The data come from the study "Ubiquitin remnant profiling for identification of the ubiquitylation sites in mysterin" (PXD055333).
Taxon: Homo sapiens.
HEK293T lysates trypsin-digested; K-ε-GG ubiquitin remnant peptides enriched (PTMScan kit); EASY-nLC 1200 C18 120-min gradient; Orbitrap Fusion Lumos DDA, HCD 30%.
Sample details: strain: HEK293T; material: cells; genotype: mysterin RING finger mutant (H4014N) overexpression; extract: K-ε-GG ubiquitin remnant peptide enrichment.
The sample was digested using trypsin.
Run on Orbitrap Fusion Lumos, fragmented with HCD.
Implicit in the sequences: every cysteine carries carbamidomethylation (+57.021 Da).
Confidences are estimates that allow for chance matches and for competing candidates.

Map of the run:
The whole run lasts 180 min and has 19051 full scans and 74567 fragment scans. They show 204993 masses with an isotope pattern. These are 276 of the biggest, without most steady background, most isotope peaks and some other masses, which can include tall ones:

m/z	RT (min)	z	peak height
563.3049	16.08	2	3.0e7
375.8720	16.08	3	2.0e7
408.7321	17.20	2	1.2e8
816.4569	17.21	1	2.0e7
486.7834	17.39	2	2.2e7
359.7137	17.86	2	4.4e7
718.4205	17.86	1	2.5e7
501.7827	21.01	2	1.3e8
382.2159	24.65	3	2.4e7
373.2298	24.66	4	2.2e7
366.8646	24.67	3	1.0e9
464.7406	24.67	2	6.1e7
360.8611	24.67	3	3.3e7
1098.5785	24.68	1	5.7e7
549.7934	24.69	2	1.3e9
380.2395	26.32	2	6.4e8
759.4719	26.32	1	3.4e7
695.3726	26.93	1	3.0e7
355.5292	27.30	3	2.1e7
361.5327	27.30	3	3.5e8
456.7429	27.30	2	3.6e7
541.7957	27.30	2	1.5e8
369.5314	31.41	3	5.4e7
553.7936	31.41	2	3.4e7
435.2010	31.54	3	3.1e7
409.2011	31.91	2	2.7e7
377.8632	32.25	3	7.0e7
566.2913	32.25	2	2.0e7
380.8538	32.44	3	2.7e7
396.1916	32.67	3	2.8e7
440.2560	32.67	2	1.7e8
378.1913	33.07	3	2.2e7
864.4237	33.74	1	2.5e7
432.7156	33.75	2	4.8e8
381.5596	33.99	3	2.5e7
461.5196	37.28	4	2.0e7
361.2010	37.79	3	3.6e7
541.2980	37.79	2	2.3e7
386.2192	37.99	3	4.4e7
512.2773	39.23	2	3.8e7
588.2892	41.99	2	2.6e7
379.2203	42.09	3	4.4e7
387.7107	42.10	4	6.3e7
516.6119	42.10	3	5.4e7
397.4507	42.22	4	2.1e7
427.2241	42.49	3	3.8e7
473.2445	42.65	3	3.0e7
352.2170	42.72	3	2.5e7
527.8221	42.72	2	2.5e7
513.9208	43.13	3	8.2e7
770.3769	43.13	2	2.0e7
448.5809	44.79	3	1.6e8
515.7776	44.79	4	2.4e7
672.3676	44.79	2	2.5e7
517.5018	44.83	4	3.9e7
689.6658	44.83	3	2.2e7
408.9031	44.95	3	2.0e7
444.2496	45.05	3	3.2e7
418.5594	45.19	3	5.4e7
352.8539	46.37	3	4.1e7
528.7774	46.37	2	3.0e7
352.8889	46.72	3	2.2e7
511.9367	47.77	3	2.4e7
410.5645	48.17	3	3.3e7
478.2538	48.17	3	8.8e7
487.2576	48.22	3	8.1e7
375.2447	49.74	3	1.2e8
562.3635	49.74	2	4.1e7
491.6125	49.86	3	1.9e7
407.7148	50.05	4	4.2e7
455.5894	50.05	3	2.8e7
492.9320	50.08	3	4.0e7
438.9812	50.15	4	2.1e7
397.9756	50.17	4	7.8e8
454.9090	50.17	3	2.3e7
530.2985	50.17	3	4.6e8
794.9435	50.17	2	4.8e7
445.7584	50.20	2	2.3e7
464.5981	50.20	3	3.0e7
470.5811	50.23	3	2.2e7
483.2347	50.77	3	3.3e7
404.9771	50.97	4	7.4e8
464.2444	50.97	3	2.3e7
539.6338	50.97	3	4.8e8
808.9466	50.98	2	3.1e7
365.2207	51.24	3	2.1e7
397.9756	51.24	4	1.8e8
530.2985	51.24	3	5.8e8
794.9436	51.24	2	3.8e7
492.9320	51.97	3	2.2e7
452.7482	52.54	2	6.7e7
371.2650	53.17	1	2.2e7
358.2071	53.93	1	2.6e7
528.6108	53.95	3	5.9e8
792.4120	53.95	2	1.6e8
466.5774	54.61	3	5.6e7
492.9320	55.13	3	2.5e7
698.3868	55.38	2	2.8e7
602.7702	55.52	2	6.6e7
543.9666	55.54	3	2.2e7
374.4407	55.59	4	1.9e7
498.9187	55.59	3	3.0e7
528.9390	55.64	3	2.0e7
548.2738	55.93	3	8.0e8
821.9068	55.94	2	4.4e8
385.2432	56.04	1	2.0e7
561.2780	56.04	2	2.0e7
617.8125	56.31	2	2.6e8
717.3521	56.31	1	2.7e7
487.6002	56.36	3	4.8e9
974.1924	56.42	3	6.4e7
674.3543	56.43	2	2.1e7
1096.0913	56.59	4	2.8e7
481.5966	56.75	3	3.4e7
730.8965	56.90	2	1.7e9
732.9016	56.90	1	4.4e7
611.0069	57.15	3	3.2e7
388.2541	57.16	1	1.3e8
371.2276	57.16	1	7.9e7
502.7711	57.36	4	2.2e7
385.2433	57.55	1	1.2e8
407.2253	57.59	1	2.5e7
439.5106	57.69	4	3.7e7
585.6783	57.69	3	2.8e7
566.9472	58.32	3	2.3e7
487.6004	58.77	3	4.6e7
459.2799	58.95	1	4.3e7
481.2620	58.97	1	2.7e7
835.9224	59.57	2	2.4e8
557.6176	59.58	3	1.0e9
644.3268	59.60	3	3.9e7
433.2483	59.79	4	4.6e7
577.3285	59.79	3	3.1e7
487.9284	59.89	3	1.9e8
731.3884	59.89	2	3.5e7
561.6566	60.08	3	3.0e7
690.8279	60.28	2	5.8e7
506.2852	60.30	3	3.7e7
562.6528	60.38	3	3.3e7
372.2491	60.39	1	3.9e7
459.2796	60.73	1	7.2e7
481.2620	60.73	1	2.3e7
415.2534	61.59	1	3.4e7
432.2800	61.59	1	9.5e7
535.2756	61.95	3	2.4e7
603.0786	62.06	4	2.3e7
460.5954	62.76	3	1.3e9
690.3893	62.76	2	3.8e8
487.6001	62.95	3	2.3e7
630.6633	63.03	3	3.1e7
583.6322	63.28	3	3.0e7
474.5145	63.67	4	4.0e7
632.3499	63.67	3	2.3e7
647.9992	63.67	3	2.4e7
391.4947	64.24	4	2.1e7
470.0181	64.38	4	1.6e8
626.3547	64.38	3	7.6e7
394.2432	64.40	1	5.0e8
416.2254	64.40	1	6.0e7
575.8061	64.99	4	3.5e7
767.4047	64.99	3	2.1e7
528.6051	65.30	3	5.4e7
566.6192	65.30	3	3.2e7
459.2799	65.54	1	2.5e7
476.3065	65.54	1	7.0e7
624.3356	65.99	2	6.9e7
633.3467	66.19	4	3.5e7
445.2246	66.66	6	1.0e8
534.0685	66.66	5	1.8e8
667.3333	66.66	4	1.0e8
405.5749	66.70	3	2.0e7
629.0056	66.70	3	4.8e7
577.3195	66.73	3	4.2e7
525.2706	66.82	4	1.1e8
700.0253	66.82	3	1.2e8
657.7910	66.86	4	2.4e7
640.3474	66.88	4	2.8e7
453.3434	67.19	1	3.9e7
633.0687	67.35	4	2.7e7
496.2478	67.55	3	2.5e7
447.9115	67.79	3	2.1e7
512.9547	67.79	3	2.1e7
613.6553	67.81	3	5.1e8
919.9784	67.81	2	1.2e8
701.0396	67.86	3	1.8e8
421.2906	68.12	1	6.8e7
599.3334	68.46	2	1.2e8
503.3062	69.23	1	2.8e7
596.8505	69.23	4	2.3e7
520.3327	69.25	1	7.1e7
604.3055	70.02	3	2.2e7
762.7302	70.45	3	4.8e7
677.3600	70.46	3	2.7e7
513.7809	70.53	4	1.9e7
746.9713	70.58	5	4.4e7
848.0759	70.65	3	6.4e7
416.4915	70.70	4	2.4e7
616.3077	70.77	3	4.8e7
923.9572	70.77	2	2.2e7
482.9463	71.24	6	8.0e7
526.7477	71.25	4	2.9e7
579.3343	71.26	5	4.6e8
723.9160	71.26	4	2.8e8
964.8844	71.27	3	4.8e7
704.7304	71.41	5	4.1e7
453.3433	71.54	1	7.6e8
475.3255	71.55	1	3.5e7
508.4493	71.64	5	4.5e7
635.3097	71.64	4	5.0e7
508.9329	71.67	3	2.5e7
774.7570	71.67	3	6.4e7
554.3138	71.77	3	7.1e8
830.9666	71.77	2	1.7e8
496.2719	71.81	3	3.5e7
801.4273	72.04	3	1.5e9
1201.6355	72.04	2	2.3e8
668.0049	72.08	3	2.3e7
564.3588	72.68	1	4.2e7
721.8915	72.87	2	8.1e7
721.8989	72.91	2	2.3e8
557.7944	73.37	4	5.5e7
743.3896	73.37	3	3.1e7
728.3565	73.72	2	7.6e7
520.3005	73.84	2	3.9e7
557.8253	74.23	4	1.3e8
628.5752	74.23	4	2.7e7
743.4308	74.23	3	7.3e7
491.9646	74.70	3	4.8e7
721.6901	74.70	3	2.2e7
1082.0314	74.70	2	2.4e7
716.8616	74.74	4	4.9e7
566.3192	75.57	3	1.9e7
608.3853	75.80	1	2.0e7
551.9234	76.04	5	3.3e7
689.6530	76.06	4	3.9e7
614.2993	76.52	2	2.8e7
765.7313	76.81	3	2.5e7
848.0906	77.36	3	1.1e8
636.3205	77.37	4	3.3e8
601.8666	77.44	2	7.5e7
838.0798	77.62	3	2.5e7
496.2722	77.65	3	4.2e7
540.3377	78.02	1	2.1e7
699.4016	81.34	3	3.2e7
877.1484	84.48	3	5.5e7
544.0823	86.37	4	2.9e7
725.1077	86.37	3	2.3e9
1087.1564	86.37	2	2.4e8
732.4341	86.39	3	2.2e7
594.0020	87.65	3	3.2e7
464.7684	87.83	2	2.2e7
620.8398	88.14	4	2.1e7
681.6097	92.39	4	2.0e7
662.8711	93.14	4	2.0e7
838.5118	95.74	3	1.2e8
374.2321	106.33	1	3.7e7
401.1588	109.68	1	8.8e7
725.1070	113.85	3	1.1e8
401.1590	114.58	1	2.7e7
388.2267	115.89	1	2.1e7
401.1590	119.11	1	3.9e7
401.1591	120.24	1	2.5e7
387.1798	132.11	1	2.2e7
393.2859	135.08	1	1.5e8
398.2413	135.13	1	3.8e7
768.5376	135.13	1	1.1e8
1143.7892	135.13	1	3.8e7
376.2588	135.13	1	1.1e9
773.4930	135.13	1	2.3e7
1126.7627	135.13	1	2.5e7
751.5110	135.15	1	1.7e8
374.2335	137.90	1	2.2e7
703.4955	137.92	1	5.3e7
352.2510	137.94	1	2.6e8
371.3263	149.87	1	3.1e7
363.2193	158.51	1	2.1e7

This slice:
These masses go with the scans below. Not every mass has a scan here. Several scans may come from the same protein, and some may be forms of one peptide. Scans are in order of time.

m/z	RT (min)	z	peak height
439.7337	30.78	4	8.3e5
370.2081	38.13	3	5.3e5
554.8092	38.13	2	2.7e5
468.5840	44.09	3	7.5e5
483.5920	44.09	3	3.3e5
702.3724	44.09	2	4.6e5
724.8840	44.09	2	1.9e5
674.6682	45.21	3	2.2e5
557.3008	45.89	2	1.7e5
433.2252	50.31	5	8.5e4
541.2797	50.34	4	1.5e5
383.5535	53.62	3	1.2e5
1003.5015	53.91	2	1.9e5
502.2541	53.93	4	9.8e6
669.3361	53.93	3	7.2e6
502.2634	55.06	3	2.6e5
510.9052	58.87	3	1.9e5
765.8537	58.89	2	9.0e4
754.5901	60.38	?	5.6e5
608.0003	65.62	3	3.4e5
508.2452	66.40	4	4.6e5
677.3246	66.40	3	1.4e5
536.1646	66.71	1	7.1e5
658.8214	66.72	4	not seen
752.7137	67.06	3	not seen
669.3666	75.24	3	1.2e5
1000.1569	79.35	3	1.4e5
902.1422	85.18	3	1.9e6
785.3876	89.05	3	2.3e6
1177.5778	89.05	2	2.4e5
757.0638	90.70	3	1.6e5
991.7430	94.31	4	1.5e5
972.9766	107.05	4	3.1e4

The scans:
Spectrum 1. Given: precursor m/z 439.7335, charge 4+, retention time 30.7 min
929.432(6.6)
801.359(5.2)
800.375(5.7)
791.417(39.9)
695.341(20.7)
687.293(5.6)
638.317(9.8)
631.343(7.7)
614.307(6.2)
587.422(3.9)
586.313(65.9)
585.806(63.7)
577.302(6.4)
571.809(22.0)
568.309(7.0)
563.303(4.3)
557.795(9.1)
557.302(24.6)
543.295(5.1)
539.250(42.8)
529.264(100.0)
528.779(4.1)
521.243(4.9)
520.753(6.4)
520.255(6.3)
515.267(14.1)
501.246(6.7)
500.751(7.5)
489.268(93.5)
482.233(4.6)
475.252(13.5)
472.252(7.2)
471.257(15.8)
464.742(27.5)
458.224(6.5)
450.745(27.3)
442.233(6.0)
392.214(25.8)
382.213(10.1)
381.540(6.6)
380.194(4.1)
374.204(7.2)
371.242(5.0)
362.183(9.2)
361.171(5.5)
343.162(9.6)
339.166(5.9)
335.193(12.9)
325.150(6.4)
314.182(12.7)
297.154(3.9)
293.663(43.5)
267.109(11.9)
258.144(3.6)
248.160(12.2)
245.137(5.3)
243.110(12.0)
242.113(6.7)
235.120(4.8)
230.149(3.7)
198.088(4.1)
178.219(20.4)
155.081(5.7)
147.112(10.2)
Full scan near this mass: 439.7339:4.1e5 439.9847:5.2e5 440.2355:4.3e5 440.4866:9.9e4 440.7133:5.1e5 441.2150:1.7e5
Rank 1: K(gg)KGEPHHELPPGSTK 65%; or KK(gg)GEPHHELPPGSTK 30%
Too few site-determining ions to place the modification firmly.
Protein: Cellular tumor antigen p53 (TP53, P04637)
Fragment matches (top candidate):
y1: 147.112
y2: 248.160
y3: 335.193
y4: 392.214
y5: 489.268
y5^2: 245.137
y6: 586.313
y6^2: 293.663
b2: 371.242
b4: 557.302
b6: 791.417
b7^2: 464.742
b8^2: 529.264
b9^2: 585.806
y2-18: 230.149
y4-18: 374.204
y5-18: 471.257
y6-18: 568.309
b8-18^2: 520.255
b8-17^2: 520.753
PG internal: 155.081
PH internal: 235.120
PGS internal: 242.113
HE internal: 267.109
PPGS internal: 339.166
PGST internal: 343.162
HEL-18 internal: 362.183
HEL internal: 380.194
PHHEL internal: 614.307
Further peaks fit a co-eluting peptide: GGAGVGSM(ox)TK (2+, m/z 440.71): b4 243.110, y5 539.250, y6 638.317, y7 695.341

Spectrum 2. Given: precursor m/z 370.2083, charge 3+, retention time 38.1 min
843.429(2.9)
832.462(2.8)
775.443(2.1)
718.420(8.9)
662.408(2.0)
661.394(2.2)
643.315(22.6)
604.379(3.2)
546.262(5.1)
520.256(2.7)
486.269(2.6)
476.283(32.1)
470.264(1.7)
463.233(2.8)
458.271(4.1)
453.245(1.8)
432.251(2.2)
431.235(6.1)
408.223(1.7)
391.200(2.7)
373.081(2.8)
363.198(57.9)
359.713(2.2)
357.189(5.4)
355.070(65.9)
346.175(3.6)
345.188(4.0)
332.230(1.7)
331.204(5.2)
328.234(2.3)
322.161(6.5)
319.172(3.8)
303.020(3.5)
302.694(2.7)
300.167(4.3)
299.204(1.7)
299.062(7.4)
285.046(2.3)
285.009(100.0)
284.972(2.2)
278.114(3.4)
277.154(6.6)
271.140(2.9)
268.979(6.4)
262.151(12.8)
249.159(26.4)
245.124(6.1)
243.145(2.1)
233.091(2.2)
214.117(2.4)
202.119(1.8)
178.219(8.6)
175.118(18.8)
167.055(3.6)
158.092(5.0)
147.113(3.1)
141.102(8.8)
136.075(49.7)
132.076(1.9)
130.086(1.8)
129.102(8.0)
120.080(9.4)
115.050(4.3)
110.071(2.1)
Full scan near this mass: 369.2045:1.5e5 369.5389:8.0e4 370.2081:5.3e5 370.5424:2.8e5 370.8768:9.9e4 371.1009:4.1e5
Rank 1: LYNK(gg)ITSR 99%
Protein: Polyribonucleotide 5'-hydroxyl-kinase Clp1 (CLP1, Q92989)
Fragment matches:
y1: 175.118
y2: 262.151
y3: 363.198
y4: 476.283
y5: 718.420
y5^2: 359.713
y6: 832.462
b2: 277.154
b3: 391.200
y1-17: 158.092
y2-17: 245.124
y3-18: 345.188
y3-17: 346.175
y4-18: 458.271
y6-17^2: 408.223
a2: 249.159
YN internal: 278.114
NK(gg) internal: 357.189
immonium Y: 136.075

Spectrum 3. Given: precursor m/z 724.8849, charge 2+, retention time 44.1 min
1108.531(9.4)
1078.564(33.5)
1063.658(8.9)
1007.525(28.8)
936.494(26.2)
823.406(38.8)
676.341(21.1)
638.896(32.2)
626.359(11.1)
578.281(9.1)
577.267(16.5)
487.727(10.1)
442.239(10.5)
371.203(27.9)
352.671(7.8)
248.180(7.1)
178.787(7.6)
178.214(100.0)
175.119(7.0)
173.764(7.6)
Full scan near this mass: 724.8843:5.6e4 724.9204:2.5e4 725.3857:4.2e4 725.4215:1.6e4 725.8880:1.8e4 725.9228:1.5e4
Rank 1: AGK(gg)AALFVSNNSR 99%
Protein: Chronophin (PDXP, Q96GD0)
Fragment matches:
y1: 175.119
y5: 577.267
y6: 676.341
y7: 823.406
y8: 936.494
y9: 1007.525
y10: 1078.564
b3: 371.203
b4: 442.239
b6: 626.359

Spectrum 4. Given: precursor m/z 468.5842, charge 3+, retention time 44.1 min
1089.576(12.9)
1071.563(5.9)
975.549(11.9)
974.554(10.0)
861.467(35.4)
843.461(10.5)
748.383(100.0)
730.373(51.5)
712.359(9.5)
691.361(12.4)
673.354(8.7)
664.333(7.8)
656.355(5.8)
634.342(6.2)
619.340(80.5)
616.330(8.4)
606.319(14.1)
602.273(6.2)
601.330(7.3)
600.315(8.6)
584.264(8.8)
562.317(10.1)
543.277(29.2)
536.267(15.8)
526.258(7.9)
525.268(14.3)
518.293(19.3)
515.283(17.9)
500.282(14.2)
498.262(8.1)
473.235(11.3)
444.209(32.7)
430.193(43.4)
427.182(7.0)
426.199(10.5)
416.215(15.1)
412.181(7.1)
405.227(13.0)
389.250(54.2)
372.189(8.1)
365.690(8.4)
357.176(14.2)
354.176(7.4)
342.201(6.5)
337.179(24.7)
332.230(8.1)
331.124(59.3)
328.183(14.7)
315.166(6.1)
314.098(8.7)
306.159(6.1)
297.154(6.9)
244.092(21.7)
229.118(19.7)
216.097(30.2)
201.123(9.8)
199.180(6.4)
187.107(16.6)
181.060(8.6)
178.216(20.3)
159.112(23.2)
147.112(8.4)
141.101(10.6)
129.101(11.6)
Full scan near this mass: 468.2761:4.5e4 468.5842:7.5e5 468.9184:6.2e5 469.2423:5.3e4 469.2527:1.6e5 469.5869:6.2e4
Rank 1: VSQDLIETEK(gg)K 99%
Protein: Isoform 4 of Inhibitor of nuclear factor kappa-B kinase-interacting protein (IKBIP, Q70UQ0-4)
Fragment matches:
y1: 147.112
y2: 389.250
y3: 518.293
y4: 619.340
y5: 748.383
y6: 861.467
y7: 974.554
y8: 1089.576
b2: 187.107
b3: 315.166
b4: 430.193
b5: 543.277
b6: 656.355
y1-18: 129.101
y3-18: 500.282
y4-18: 601.330
y5-18: 730.373
y5-18^2: 365.690
y6-18: 843.461
y8-18: 1071.563
y9-18^2: 600.315
b3-18: 297.154
b4-18: 412.181
b5-18: 525.268
a2: 159.112
a5: 515.283
DL-28 internal: 201.123
SQ internal: 216.097
DL internal: 229.118
QD internal: 244.092
SQD internal: 331.124
DLI internal: 342.201
EK(gg)-18 internal: 354.176
QDL internal: 357.176
EK(gg) internal: 372.189
SQDL internal: 444.209
TEK(gg) internal: 473.235
y7 isotope: 975.549

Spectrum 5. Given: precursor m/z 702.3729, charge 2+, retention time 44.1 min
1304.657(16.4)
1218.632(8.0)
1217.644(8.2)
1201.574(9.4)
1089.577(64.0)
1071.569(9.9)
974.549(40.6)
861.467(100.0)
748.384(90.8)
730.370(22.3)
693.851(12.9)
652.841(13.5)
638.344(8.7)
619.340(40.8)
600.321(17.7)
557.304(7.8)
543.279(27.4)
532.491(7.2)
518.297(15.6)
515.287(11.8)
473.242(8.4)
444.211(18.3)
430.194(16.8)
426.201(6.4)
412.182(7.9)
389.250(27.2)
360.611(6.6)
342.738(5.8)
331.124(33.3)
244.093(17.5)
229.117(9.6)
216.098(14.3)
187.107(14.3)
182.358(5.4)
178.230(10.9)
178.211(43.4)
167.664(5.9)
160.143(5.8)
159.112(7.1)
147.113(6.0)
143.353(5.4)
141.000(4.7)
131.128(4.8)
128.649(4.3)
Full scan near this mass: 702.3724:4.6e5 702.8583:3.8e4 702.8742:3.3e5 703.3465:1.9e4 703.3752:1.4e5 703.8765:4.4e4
Same neutral mass as scan 4, in a different charge state and at about the same time. Recurring here: scan 4's y1, y2, y3, y4, y5, y6, y7 and y8.
Rank 1: VSQDLIETEK(gg)K 95%
Protein: Isoform 4 of Inhibitor of nuclear factor kappa-B kinase-interacting protein (IKBIP, Q70UQ0-4)
Fragment matches:
y1: 147.113
y2: 389.250
y3: 518.297
y4: 619.340
y5: 748.384
y6: 861.467
y7: 974.549
y8: 1089.577
y9: 1217.644
y10: 1304.657
y10^2: 652.841
b2: 187.107
b4: 430.194
b5: 543.279
y5-18: 730.370
y8-18: 1071.569
y9-18^2: 600.321
b4-18: 412.182
b6-18: 638.344
a2: 159.112
precursor-17^2: 693.851
SQ internal: 216.098
DL internal: 229.117
QD internal: 244.093
SQD internal: 331.124
SQDL internal: 444.211

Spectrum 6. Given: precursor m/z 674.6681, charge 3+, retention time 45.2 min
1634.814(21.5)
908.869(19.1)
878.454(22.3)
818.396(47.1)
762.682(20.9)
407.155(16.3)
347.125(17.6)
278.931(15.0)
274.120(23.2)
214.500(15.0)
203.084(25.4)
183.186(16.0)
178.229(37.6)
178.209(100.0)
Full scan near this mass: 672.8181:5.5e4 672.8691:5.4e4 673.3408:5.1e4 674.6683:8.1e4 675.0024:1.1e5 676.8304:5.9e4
Rank 1: AMAIYK(gg)QSQHM(ox)TEVVR 60%; or other 40%
Protein: Cellular tumor antigen p53 (TP53, P04637), if the peptide is right
Fragment matches:
y12^2: 818.396
b2: 203.084
b3: 274.120

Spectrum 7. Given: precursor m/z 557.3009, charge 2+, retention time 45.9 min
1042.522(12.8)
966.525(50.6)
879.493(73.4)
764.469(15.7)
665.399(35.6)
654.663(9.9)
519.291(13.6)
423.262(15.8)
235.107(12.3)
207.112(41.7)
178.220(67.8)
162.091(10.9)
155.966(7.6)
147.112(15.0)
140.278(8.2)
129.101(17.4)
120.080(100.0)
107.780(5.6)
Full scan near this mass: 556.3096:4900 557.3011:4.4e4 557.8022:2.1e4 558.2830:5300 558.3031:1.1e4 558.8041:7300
Rank 1: FSDVK(gg)IYK 99%
Protein: Polyribonucleotide 5'-hydroxyl-kinase Clp1 (CLP1, Q92989)
Fragment matches:
y1: 147.112
y3: 423.262
y4: 665.399
y5: 764.469
y6: 879.493
y7: 966.525
b2: 235.107
y1-18: 129.101
a2: 207.112
K(gg)IY internal: 519.291
immonium F: 120.080

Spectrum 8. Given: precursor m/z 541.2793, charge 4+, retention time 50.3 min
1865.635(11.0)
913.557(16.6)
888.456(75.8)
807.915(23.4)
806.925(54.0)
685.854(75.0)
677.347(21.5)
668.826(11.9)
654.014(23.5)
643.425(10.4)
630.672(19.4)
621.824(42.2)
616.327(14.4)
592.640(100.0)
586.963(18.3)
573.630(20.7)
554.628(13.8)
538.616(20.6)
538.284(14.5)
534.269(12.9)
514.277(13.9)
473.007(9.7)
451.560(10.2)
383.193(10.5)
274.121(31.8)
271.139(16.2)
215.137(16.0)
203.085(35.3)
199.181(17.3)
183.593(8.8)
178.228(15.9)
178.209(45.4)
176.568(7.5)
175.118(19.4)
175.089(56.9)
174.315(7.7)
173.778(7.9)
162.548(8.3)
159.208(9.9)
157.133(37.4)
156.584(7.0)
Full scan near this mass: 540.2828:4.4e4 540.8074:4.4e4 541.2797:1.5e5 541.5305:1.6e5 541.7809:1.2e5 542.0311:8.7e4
Rank 1: AMAIYK(gg)QSQHMTEVVRR 99%
Protein: Cellular tumor antigen p53 (TP53, P04637)
Fragment matches:
y1: 175.118
y8^2: 514.277
y10^2: 621.824
y11^2: 685.854
y12^2: 806.925
y12^3: 538.284
y13^2: 888.456
y13^3: 592.640
y15^3: 654.014
b2: 203.085
b3: 274.121
y11-17^2: 677.347
a2: 175.089
YK(gg)Q internal: 534.269
y12^3 isotope: 538.616

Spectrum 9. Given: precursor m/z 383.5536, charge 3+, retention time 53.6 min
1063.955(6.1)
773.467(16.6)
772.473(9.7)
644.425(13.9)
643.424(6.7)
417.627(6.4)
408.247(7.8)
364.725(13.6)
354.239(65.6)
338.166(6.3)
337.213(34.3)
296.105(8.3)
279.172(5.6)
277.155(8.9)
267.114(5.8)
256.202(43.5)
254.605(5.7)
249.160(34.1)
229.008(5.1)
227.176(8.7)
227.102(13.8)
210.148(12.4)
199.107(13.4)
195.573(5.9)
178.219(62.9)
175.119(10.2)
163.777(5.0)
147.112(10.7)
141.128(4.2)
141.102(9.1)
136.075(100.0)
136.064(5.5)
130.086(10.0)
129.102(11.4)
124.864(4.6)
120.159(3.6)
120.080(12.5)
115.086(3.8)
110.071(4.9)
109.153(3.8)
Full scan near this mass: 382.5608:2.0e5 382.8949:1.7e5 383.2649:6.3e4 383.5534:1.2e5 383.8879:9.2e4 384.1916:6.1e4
Rank 1: not identified

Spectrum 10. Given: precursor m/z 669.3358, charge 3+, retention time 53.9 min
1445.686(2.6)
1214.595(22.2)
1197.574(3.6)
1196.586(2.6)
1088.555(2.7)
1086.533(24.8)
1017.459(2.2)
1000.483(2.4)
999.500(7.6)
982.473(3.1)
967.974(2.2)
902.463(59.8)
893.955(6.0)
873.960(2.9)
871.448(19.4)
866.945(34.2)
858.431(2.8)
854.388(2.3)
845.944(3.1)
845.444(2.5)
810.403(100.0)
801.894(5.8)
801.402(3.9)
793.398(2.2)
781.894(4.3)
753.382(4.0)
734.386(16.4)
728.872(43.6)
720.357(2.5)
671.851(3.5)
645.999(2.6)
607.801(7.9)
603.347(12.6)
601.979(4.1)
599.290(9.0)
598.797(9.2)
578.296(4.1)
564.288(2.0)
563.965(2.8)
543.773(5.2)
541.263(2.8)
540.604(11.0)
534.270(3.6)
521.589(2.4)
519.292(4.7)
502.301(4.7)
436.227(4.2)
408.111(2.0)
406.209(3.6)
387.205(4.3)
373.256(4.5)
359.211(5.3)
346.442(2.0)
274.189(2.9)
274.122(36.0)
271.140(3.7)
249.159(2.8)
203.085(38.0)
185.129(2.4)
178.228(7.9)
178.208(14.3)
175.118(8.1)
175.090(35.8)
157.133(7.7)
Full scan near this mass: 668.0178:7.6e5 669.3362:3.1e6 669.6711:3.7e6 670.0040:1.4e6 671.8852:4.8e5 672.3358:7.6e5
Relative to scan 8, this peptide measures about 156.10 Da lighter. The peaks in common include that scan's b2, b3 and y1. Moved by the same mass, divided by the ion's charge: that scan's y8^2 to 436.227 (y7^2 here), y10^2 to 543.773 (y9^2 here), y11^2 to 607.801 (y10^2 here), y12^2 to 728.872 (y11^2 here), y13^2 to 810.403 (y12^2 here).
Rank 1: AMAIYK(gg)QSQHMTEVVR 99%
Protein: Cellular tumor antigen p53 (TP53, P04637)
Fragment matches:
y1: 175.118
y2: 274.189
y3: 373.256
y4: 502.301
y5: 603.347
y6: 734.386
y7: 871.448
y7^2: 436.227
y8: 999.500
y9: 1086.533
y9^2: 543.773
y10: 1214.595
y10^2: 607.801
y11^2: 728.872
y12^2: 810.403
y13^2: 866.945
y13^3: 578.296
y14^2: 902.463
y14^3: 601.979
y15^2: 967.974
b2: 203.085
b3: 274.122
b4: 387.205
y8-17: 982.473
y10-18: 1196.586
y10-17: 1197.574
y10-18^2: 598.797
y10-17^2: 599.290
y11-17^2: 720.357
y12-18^2: 801.402
y12-17^2: 801.894
y13-17^2: 858.431
y14-17^2: 893.955
a2: 175.090
a4: 359.211
AI-28 internal: 157.133
AI internal: 185.129
YK(gg) internal: 406.209
IYK(gg) internal: 519.292
YK(gg)Q internal: 534.270

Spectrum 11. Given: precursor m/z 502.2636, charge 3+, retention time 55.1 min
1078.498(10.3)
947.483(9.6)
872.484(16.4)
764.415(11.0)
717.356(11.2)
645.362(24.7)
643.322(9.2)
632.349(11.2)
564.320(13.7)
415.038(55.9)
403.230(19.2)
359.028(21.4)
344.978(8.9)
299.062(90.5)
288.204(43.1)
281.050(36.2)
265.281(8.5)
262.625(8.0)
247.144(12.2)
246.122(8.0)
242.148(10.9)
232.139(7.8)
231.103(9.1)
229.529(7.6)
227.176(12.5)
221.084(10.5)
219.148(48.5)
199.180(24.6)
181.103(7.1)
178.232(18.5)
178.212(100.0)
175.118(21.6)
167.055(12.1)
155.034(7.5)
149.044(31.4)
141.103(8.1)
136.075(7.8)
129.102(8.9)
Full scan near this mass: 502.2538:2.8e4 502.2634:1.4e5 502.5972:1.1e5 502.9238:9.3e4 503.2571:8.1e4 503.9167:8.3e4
Rank 1: FVEEQNLK(gg)DLR 99%
Protein: 6-phosphofructo-2-kinase/fructose-2,6-bisphosphatase 3 (PFKFB3, Q16875)
Fragment matches:
y1: 175.118
y2: 288.204
y3: 403.230
y4: 645.362
y6: 872.484
b2: 247.144
a2: 219.148

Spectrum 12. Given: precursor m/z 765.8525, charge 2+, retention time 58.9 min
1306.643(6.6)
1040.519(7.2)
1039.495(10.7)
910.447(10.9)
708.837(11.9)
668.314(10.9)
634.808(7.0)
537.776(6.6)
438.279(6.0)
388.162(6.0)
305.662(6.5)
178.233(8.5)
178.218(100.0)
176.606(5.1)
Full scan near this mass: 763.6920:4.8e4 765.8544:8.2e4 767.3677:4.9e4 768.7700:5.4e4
Rank 1: DFTQEK(gg)SVFCR 90%
Protein: Period circadian protein homolog 1 (PER1, O15534)
Fragment matches:
y5: 668.314
y6: 910.447
y7: 1039.495
y9^2: 634.808

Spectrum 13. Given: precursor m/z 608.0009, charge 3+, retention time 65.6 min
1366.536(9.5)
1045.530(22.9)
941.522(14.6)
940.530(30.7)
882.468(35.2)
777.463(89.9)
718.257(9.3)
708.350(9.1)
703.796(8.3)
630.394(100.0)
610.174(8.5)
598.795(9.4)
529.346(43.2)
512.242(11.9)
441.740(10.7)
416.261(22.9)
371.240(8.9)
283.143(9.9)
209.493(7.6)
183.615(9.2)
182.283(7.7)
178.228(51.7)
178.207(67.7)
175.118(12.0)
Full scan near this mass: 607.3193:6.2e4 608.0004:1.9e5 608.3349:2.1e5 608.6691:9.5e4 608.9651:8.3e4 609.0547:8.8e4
Rank 1: KK(gg)PLDGEYFTLQIR 60%; or K(gg)KPLDGEYFTLQIR 40%
Too few site-determining ions to place the modification firmly.
Protein: Cellular tumor antigen p53 (TP53, P04637)
Fragment matches (top candidate):
y1: 175.118
y3: 416.261
y4: 529.346
y5: 630.394
y6: 777.463
y7: 940.530
b2: 371.240
b7: 882.468
b7^2: 441.740
b8: 1045.530

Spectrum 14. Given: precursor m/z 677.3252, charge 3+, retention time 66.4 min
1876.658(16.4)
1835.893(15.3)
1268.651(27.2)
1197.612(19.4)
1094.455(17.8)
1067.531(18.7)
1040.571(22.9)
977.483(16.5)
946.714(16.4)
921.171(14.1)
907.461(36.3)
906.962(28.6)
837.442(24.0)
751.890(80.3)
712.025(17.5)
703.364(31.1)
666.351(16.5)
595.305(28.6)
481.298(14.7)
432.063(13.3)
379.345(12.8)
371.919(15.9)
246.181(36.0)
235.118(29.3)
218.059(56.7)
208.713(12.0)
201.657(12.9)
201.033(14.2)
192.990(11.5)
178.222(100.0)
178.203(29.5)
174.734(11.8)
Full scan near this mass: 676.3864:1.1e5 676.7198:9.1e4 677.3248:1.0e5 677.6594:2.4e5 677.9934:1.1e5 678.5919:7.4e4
Rank 1: GCFYPHAFNVK(gg)FSDVK 99%
Protein: Polyribonucleotide 5'-hydroxyl-kinase Clp1 (CLP1, Q92989)
Fragment matches:
y2: 246.181
y5: 595.305
y6: 837.442
y9: 1197.612
y10: 1268.651
y11^2: 703.364
y12^2: 751.890
y14^2: 906.962
b2: 218.059
b9: 1094.455
PH internal: 235.118
y14^2 isotope: 907.461

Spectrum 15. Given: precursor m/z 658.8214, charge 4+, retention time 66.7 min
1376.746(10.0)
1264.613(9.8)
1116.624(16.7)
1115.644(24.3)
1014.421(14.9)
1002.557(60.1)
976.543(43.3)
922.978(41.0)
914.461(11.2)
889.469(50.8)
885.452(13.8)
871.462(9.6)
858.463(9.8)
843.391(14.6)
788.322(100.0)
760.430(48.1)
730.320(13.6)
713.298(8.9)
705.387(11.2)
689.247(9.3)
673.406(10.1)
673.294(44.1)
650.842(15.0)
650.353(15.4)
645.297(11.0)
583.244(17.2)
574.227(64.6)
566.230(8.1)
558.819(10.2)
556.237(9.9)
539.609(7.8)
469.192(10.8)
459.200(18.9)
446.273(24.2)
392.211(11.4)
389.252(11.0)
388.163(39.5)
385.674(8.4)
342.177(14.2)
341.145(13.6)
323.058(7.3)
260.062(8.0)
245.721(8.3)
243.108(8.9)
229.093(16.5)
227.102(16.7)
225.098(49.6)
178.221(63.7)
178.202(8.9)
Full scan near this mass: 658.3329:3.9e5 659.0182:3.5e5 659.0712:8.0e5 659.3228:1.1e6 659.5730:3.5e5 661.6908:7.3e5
Rank 1: SHYADVDPENQNFLLESNLGK(gg)K 98%
Protein: Sodium-coupled neutral amino acid symporter 2 (SLC38A2, Q96QD8)
Fragment matches:
y2: 389.252
y3: 446.273
y5: 673.406
y6: 760.430
y7: 889.469
y8: 1002.557
y9: 1115.644
y11: 1376.746
y15^2: 922.978
b2: 225.098
b3: 388.163
b4: 459.200
b5: 574.227
b6: 673.294
b7: 788.322
b9: 1014.421
y7-18: 871.462
y15-17^2: 914.461
y21-17^2: 1264.613
a6: 645.297
PE internal: 227.102
NQ internal: 243.108
PEN internal: 341.145
PENQN internal: 583.244
PENQNF internal: 730.320

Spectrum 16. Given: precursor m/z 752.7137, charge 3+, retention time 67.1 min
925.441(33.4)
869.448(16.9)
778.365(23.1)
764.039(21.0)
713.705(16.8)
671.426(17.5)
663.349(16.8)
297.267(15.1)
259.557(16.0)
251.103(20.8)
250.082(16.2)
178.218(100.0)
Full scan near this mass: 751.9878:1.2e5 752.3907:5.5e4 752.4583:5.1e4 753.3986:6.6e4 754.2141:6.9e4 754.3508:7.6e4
Rank 1: SYLAK(gg)EGGQIAVFDATNTTR 60%; or other 40%
Protein: 6-phosphofructo-2-kinase/fructose-2,6-bisphosphatase 3 (PFKFB3, Q16875), if the peptide is right
Fragment matches:
y6: 663.349
y7: 778.365
y8: 925.441
b2: 251.103

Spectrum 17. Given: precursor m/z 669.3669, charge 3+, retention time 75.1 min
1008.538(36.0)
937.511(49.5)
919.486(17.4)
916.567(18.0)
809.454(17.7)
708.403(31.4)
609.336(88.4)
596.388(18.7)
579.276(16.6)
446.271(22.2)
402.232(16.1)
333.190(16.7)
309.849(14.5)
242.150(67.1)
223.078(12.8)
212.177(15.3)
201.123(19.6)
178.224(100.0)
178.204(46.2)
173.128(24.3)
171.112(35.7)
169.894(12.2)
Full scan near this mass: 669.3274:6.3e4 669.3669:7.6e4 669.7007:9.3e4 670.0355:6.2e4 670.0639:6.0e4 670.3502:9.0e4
Rank 1: GIALQLCK(gg)AGATVYITGR 99%
Protein: Dehydrogenase/reductase SDR family member 1 (DHRS1, Q96LJ7)
Fragment matches:
y3: 333.190
y4: 446.271
y5: 609.336
y6: 708.403
y7: 809.454
y9: 937.511
y10: 1008.538
b2: 171.112
b3: 242.150
b6: 596.388
y9-18: 919.486
TV-28 internal: 173.128
TV internal: 201.123

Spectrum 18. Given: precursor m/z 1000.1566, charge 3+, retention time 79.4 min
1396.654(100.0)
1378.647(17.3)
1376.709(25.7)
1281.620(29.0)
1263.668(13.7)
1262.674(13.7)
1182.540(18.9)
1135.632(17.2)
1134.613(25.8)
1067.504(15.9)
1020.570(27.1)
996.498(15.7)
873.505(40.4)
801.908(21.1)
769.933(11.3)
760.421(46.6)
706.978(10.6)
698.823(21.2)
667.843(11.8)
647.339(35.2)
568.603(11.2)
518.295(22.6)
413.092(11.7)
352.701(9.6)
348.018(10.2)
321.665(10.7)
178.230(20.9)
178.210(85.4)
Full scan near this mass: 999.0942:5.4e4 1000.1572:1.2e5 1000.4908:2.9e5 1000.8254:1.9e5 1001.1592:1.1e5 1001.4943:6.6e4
Rank 1: (pyro)-QAALK(gg)SHYADVDPENQNFLLESNLGK 90%
Protein: Sodium-coupled neutral amino acid symporter 2 (SLC38A2, Q96QD8)
Fragment matches:
y5: 518.295
y6: 647.339
y7: 760.421
y8: 873.505
y9: 1020.570
y10: 1134.613
y11: 1262.674
y12: 1376.709
y14^2: 801.908
b8: 996.498
b10: 1182.540
b11: 1281.620
b12: 1396.654
b12^2: 698.823
b12-18: 1378.647
y11 isotope: 1263.668

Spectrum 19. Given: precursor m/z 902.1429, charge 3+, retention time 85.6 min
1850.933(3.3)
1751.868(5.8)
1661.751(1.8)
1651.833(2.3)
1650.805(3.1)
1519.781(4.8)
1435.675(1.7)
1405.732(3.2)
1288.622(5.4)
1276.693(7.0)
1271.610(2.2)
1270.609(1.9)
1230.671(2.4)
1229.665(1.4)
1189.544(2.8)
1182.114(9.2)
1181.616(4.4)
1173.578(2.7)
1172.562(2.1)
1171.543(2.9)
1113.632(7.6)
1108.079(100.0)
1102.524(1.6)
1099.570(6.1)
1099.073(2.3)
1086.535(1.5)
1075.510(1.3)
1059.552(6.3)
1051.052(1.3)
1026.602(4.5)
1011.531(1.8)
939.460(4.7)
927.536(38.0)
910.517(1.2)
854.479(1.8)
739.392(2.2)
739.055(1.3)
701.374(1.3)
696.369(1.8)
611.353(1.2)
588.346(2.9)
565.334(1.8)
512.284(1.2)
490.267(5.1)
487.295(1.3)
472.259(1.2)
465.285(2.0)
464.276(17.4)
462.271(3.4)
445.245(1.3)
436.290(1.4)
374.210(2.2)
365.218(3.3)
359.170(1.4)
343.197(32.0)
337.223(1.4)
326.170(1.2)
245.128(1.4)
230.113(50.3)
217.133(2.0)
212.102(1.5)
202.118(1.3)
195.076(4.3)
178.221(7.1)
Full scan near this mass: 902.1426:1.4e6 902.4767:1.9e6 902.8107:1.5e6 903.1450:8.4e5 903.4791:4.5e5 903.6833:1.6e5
Rank 1: no peptide assigned

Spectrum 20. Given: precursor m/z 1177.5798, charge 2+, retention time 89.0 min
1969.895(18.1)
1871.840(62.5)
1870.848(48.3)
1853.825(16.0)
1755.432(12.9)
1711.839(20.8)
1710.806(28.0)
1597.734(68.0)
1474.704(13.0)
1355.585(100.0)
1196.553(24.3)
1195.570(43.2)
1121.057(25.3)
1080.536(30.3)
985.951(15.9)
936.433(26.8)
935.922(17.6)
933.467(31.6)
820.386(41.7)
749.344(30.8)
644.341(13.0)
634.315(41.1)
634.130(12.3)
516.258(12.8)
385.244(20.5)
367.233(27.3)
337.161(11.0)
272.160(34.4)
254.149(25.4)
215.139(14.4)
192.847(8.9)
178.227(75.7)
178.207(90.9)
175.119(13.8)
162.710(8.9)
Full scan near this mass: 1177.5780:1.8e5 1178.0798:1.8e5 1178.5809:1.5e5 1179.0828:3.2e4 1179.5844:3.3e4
Rank 1: GITLVCLK(gg)CDFLADSSGLDR 99%
Protein: Zinc finger protein 280C (ZNF280C, Q8ND82)
Fragment matches:
y1: 175.119
y6: 634.315
y7: 749.344
y8: 820.386
y9: 933.467
y10: 1080.536
y11: 1195.570
y12: 1355.585
y13: 1597.734
y14: 1710.806
y15: 1870.848
y15^2: 935.922
y16: 1969.895
b3: 272.160
b4: 385.244
b6: 644.341
y15-17: 1853.825
b3-18: 254.149
b4-18: 367.233
IT internal: 215.139
CLK(gg) internal: 516.258
y15 isotope: 1871.840

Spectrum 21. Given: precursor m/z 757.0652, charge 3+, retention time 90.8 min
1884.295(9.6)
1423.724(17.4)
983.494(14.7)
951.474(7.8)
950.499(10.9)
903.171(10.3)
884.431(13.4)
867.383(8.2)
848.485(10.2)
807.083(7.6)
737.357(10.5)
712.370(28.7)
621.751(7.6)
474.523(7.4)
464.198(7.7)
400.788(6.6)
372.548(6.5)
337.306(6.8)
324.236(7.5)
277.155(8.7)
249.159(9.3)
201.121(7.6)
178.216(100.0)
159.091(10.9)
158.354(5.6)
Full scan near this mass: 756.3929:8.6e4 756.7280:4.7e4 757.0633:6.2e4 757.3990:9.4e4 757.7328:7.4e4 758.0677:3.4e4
Rank 1: YLNWIGVPTK(gg)VFNVGEYR 90%
Protein: 6-phosphofructo-2-kinase/fructose-2,6-bisphosphatase 3 (PFKFB3, Q16875)
Fragment matches:
y6: 737.357
y7: 884.431
y8: 983.494
y11: 1423.724
y11^2: 712.370
b2: 277.155
a2: 249.159
immonium W: 159.091

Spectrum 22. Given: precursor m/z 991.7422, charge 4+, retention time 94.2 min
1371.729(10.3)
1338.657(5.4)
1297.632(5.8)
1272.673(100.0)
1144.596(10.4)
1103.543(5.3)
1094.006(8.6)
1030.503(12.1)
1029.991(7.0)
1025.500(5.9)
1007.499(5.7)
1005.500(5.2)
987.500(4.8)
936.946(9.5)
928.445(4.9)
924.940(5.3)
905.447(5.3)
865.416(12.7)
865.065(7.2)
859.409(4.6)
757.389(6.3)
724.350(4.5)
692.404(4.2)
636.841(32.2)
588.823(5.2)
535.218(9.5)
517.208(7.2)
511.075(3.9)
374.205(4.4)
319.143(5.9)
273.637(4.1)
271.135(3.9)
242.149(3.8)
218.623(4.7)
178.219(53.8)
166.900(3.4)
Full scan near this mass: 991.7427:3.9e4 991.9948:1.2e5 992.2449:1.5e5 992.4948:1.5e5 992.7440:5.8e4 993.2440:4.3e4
Rank 1: TGTQM(ox)PIYVTGITNHQNPFSFGNAVPGLTFHWSVTK 60%; or other 40%
Protein: Nuclear pore membrane glycoprotein 210 (NUP210, Q8TEM1), if the peptide is right
Fragment matches:
y6: 757.389
y8: 1005.500
y11: 1272.673
y11^2: 636.841
y12: 1371.729
y20^2: 1103.543
b5: 535.218
b9: 1007.499
b17^2: 936.946
b5-18: 517.208
b17-17^2: 928.445
b20-17^2: 1094.006
precursor-17^4: 987.500
PIY internal: 374.205

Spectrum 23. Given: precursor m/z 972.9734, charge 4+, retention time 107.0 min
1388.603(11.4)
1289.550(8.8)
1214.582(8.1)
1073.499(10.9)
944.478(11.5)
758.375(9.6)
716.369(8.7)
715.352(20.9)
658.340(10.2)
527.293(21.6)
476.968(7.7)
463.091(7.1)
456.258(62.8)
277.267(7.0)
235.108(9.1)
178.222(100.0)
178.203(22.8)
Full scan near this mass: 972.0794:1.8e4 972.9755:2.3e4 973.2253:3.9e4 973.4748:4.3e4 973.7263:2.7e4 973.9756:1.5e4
Rank 1: SFAQVLELSAEASK(gg)EAALANQEVWEETQGMAPPSR 60%; or other 40%
Protein: HAUS augmin-like complex subunit 8 (HAUS8, Q9BT25), if the peptide is right
Fragment matches:
y4: 456.258
y5: 527.293
y6: 658.340
y7: 715.352
y9: 944.478
y10: 1073.499
y12: 1388.603
b2: 235.108
b7-17: 758.375

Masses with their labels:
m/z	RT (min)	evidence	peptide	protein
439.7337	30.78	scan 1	K(gg)KGEPHHELPPGSTK (site uncertain)	TP53
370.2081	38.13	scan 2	LYNK(gg)ITSR	CLP1
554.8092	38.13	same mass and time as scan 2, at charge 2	LYNK(gg)ITSR	CLP1
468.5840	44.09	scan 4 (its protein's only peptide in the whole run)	VSQDLIETEK(gg)K	IKBIP (rests on one peptide)
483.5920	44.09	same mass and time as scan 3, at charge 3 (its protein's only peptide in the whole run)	AGK(gg)AALFVSNNSR	PDXP (rests on one peptide)
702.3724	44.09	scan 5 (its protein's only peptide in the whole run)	VSQDLIETEK(gg)K	IKBIP (rests on one peptide)
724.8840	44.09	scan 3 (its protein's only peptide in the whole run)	AGK(gg)AALFVSNNSR	PDXP (rests on one peptide)
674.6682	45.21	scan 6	AMAIYK(gg)QSQHM(ox)TEVVR (uncertain)	TP53, if the peptide is right
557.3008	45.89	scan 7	FSDVK(gg)IYK	CLP1
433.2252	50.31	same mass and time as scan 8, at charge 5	AMAIYK(gg)QSQHMTEVVRR	TP53
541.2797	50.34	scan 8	AMAIYK(gg)QSQHMTEVVRR	TP53
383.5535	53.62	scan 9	no label	-
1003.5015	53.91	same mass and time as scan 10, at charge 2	AMAIYK(gg)QSQHMTEVVR	TP53
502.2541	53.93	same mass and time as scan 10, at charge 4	AMAIYK(gg)QSQHMTEVVR	TP53
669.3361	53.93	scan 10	AMAIYK(gg)QSQHMTEVVR	TP53
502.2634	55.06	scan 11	FVEEQNLK(gg)DLR	PFKFB3
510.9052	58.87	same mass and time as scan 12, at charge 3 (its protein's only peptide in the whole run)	DFTQEK(gg)SVFCR	PER1 (rests on one peptide)
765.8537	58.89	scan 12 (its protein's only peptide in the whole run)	DFTQEK(gg)SVFCR	PER1 (rests on one peptide)
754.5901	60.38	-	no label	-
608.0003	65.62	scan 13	KK(gg)PLDGEYFTLQIR (site uncertain)	TP53
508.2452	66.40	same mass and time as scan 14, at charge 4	GCFYPHAFNVK(gg)FSDVK	CLP1
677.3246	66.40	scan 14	GCFYPHAFNVK(gg)FSDVK	CLP1
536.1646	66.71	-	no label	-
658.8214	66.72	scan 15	SHYADVDPENQNFLLESNLGK(gg)K	SLC38A2
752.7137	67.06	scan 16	SYLAK(gg)EGGQIAVFDATNTTR (uncertain)	PFKFB3, if the peptide is right
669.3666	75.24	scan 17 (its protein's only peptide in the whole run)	GIALQLCK(gg)AGATVYITGR	DHRS1 (rests on one peptide)
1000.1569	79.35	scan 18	(pyro)-QAALK(gg)SHYADVDPENQNFLLESNLGK	SLC38A2
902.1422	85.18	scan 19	no label	-
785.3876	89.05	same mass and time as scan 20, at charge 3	GITLVCLK(gg)CDFLADSSGLDR	ZNF280C
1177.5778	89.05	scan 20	GITLVCLK(gg)CDFLADSSGLDR	ZNF280C
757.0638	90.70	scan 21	YLNWIGVPTK(gg)VFNVGEYR	PFKFB3
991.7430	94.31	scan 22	TGTQM(ox)PIYVTGITNHQNPFSFGNAVPGLTFHWSVTK (uncertain)	NUP210, if the peptide is right
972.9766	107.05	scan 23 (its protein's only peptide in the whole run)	SFAQVLELSAEASK(gg)EAALANQEVWEETQGMAPPSR (uncertain)	HAUS8, if the peptide is right (rests on one peptide)

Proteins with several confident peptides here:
- Scans 1, 8, 10 and 13: 4 peptides of Cellular tumor antigen p53 (TP53, P04637). These scans cover residues 159-175, 291-305 and 320-333 of its 393 residues. Scan 6 may belong here too.
- Scans 2, 7 and 14: 3 peptides of Polyribonucleotide 5'-hydroxyl-kinase Clp1 (CLP1, Q92989). These scans cover residues 199-206 and 310-328 of its 425 residues.
- Scans 11 and 21: 2 peptides of 6-phosphofructo-2-kinase/fructose-2,6-bisphosphatase 3 (PFKFB3, Q16875). These scans cover residues 58-75 and 285-295 of its 520 residues. Scan 16 may belong here too.
- Scans 15 and 18: 2 peptides of Sodium-coupled neutral amino acid symporter 2 (SLC38A2, Q96QD8). These scans cover residues 34-60 of its 506 residues.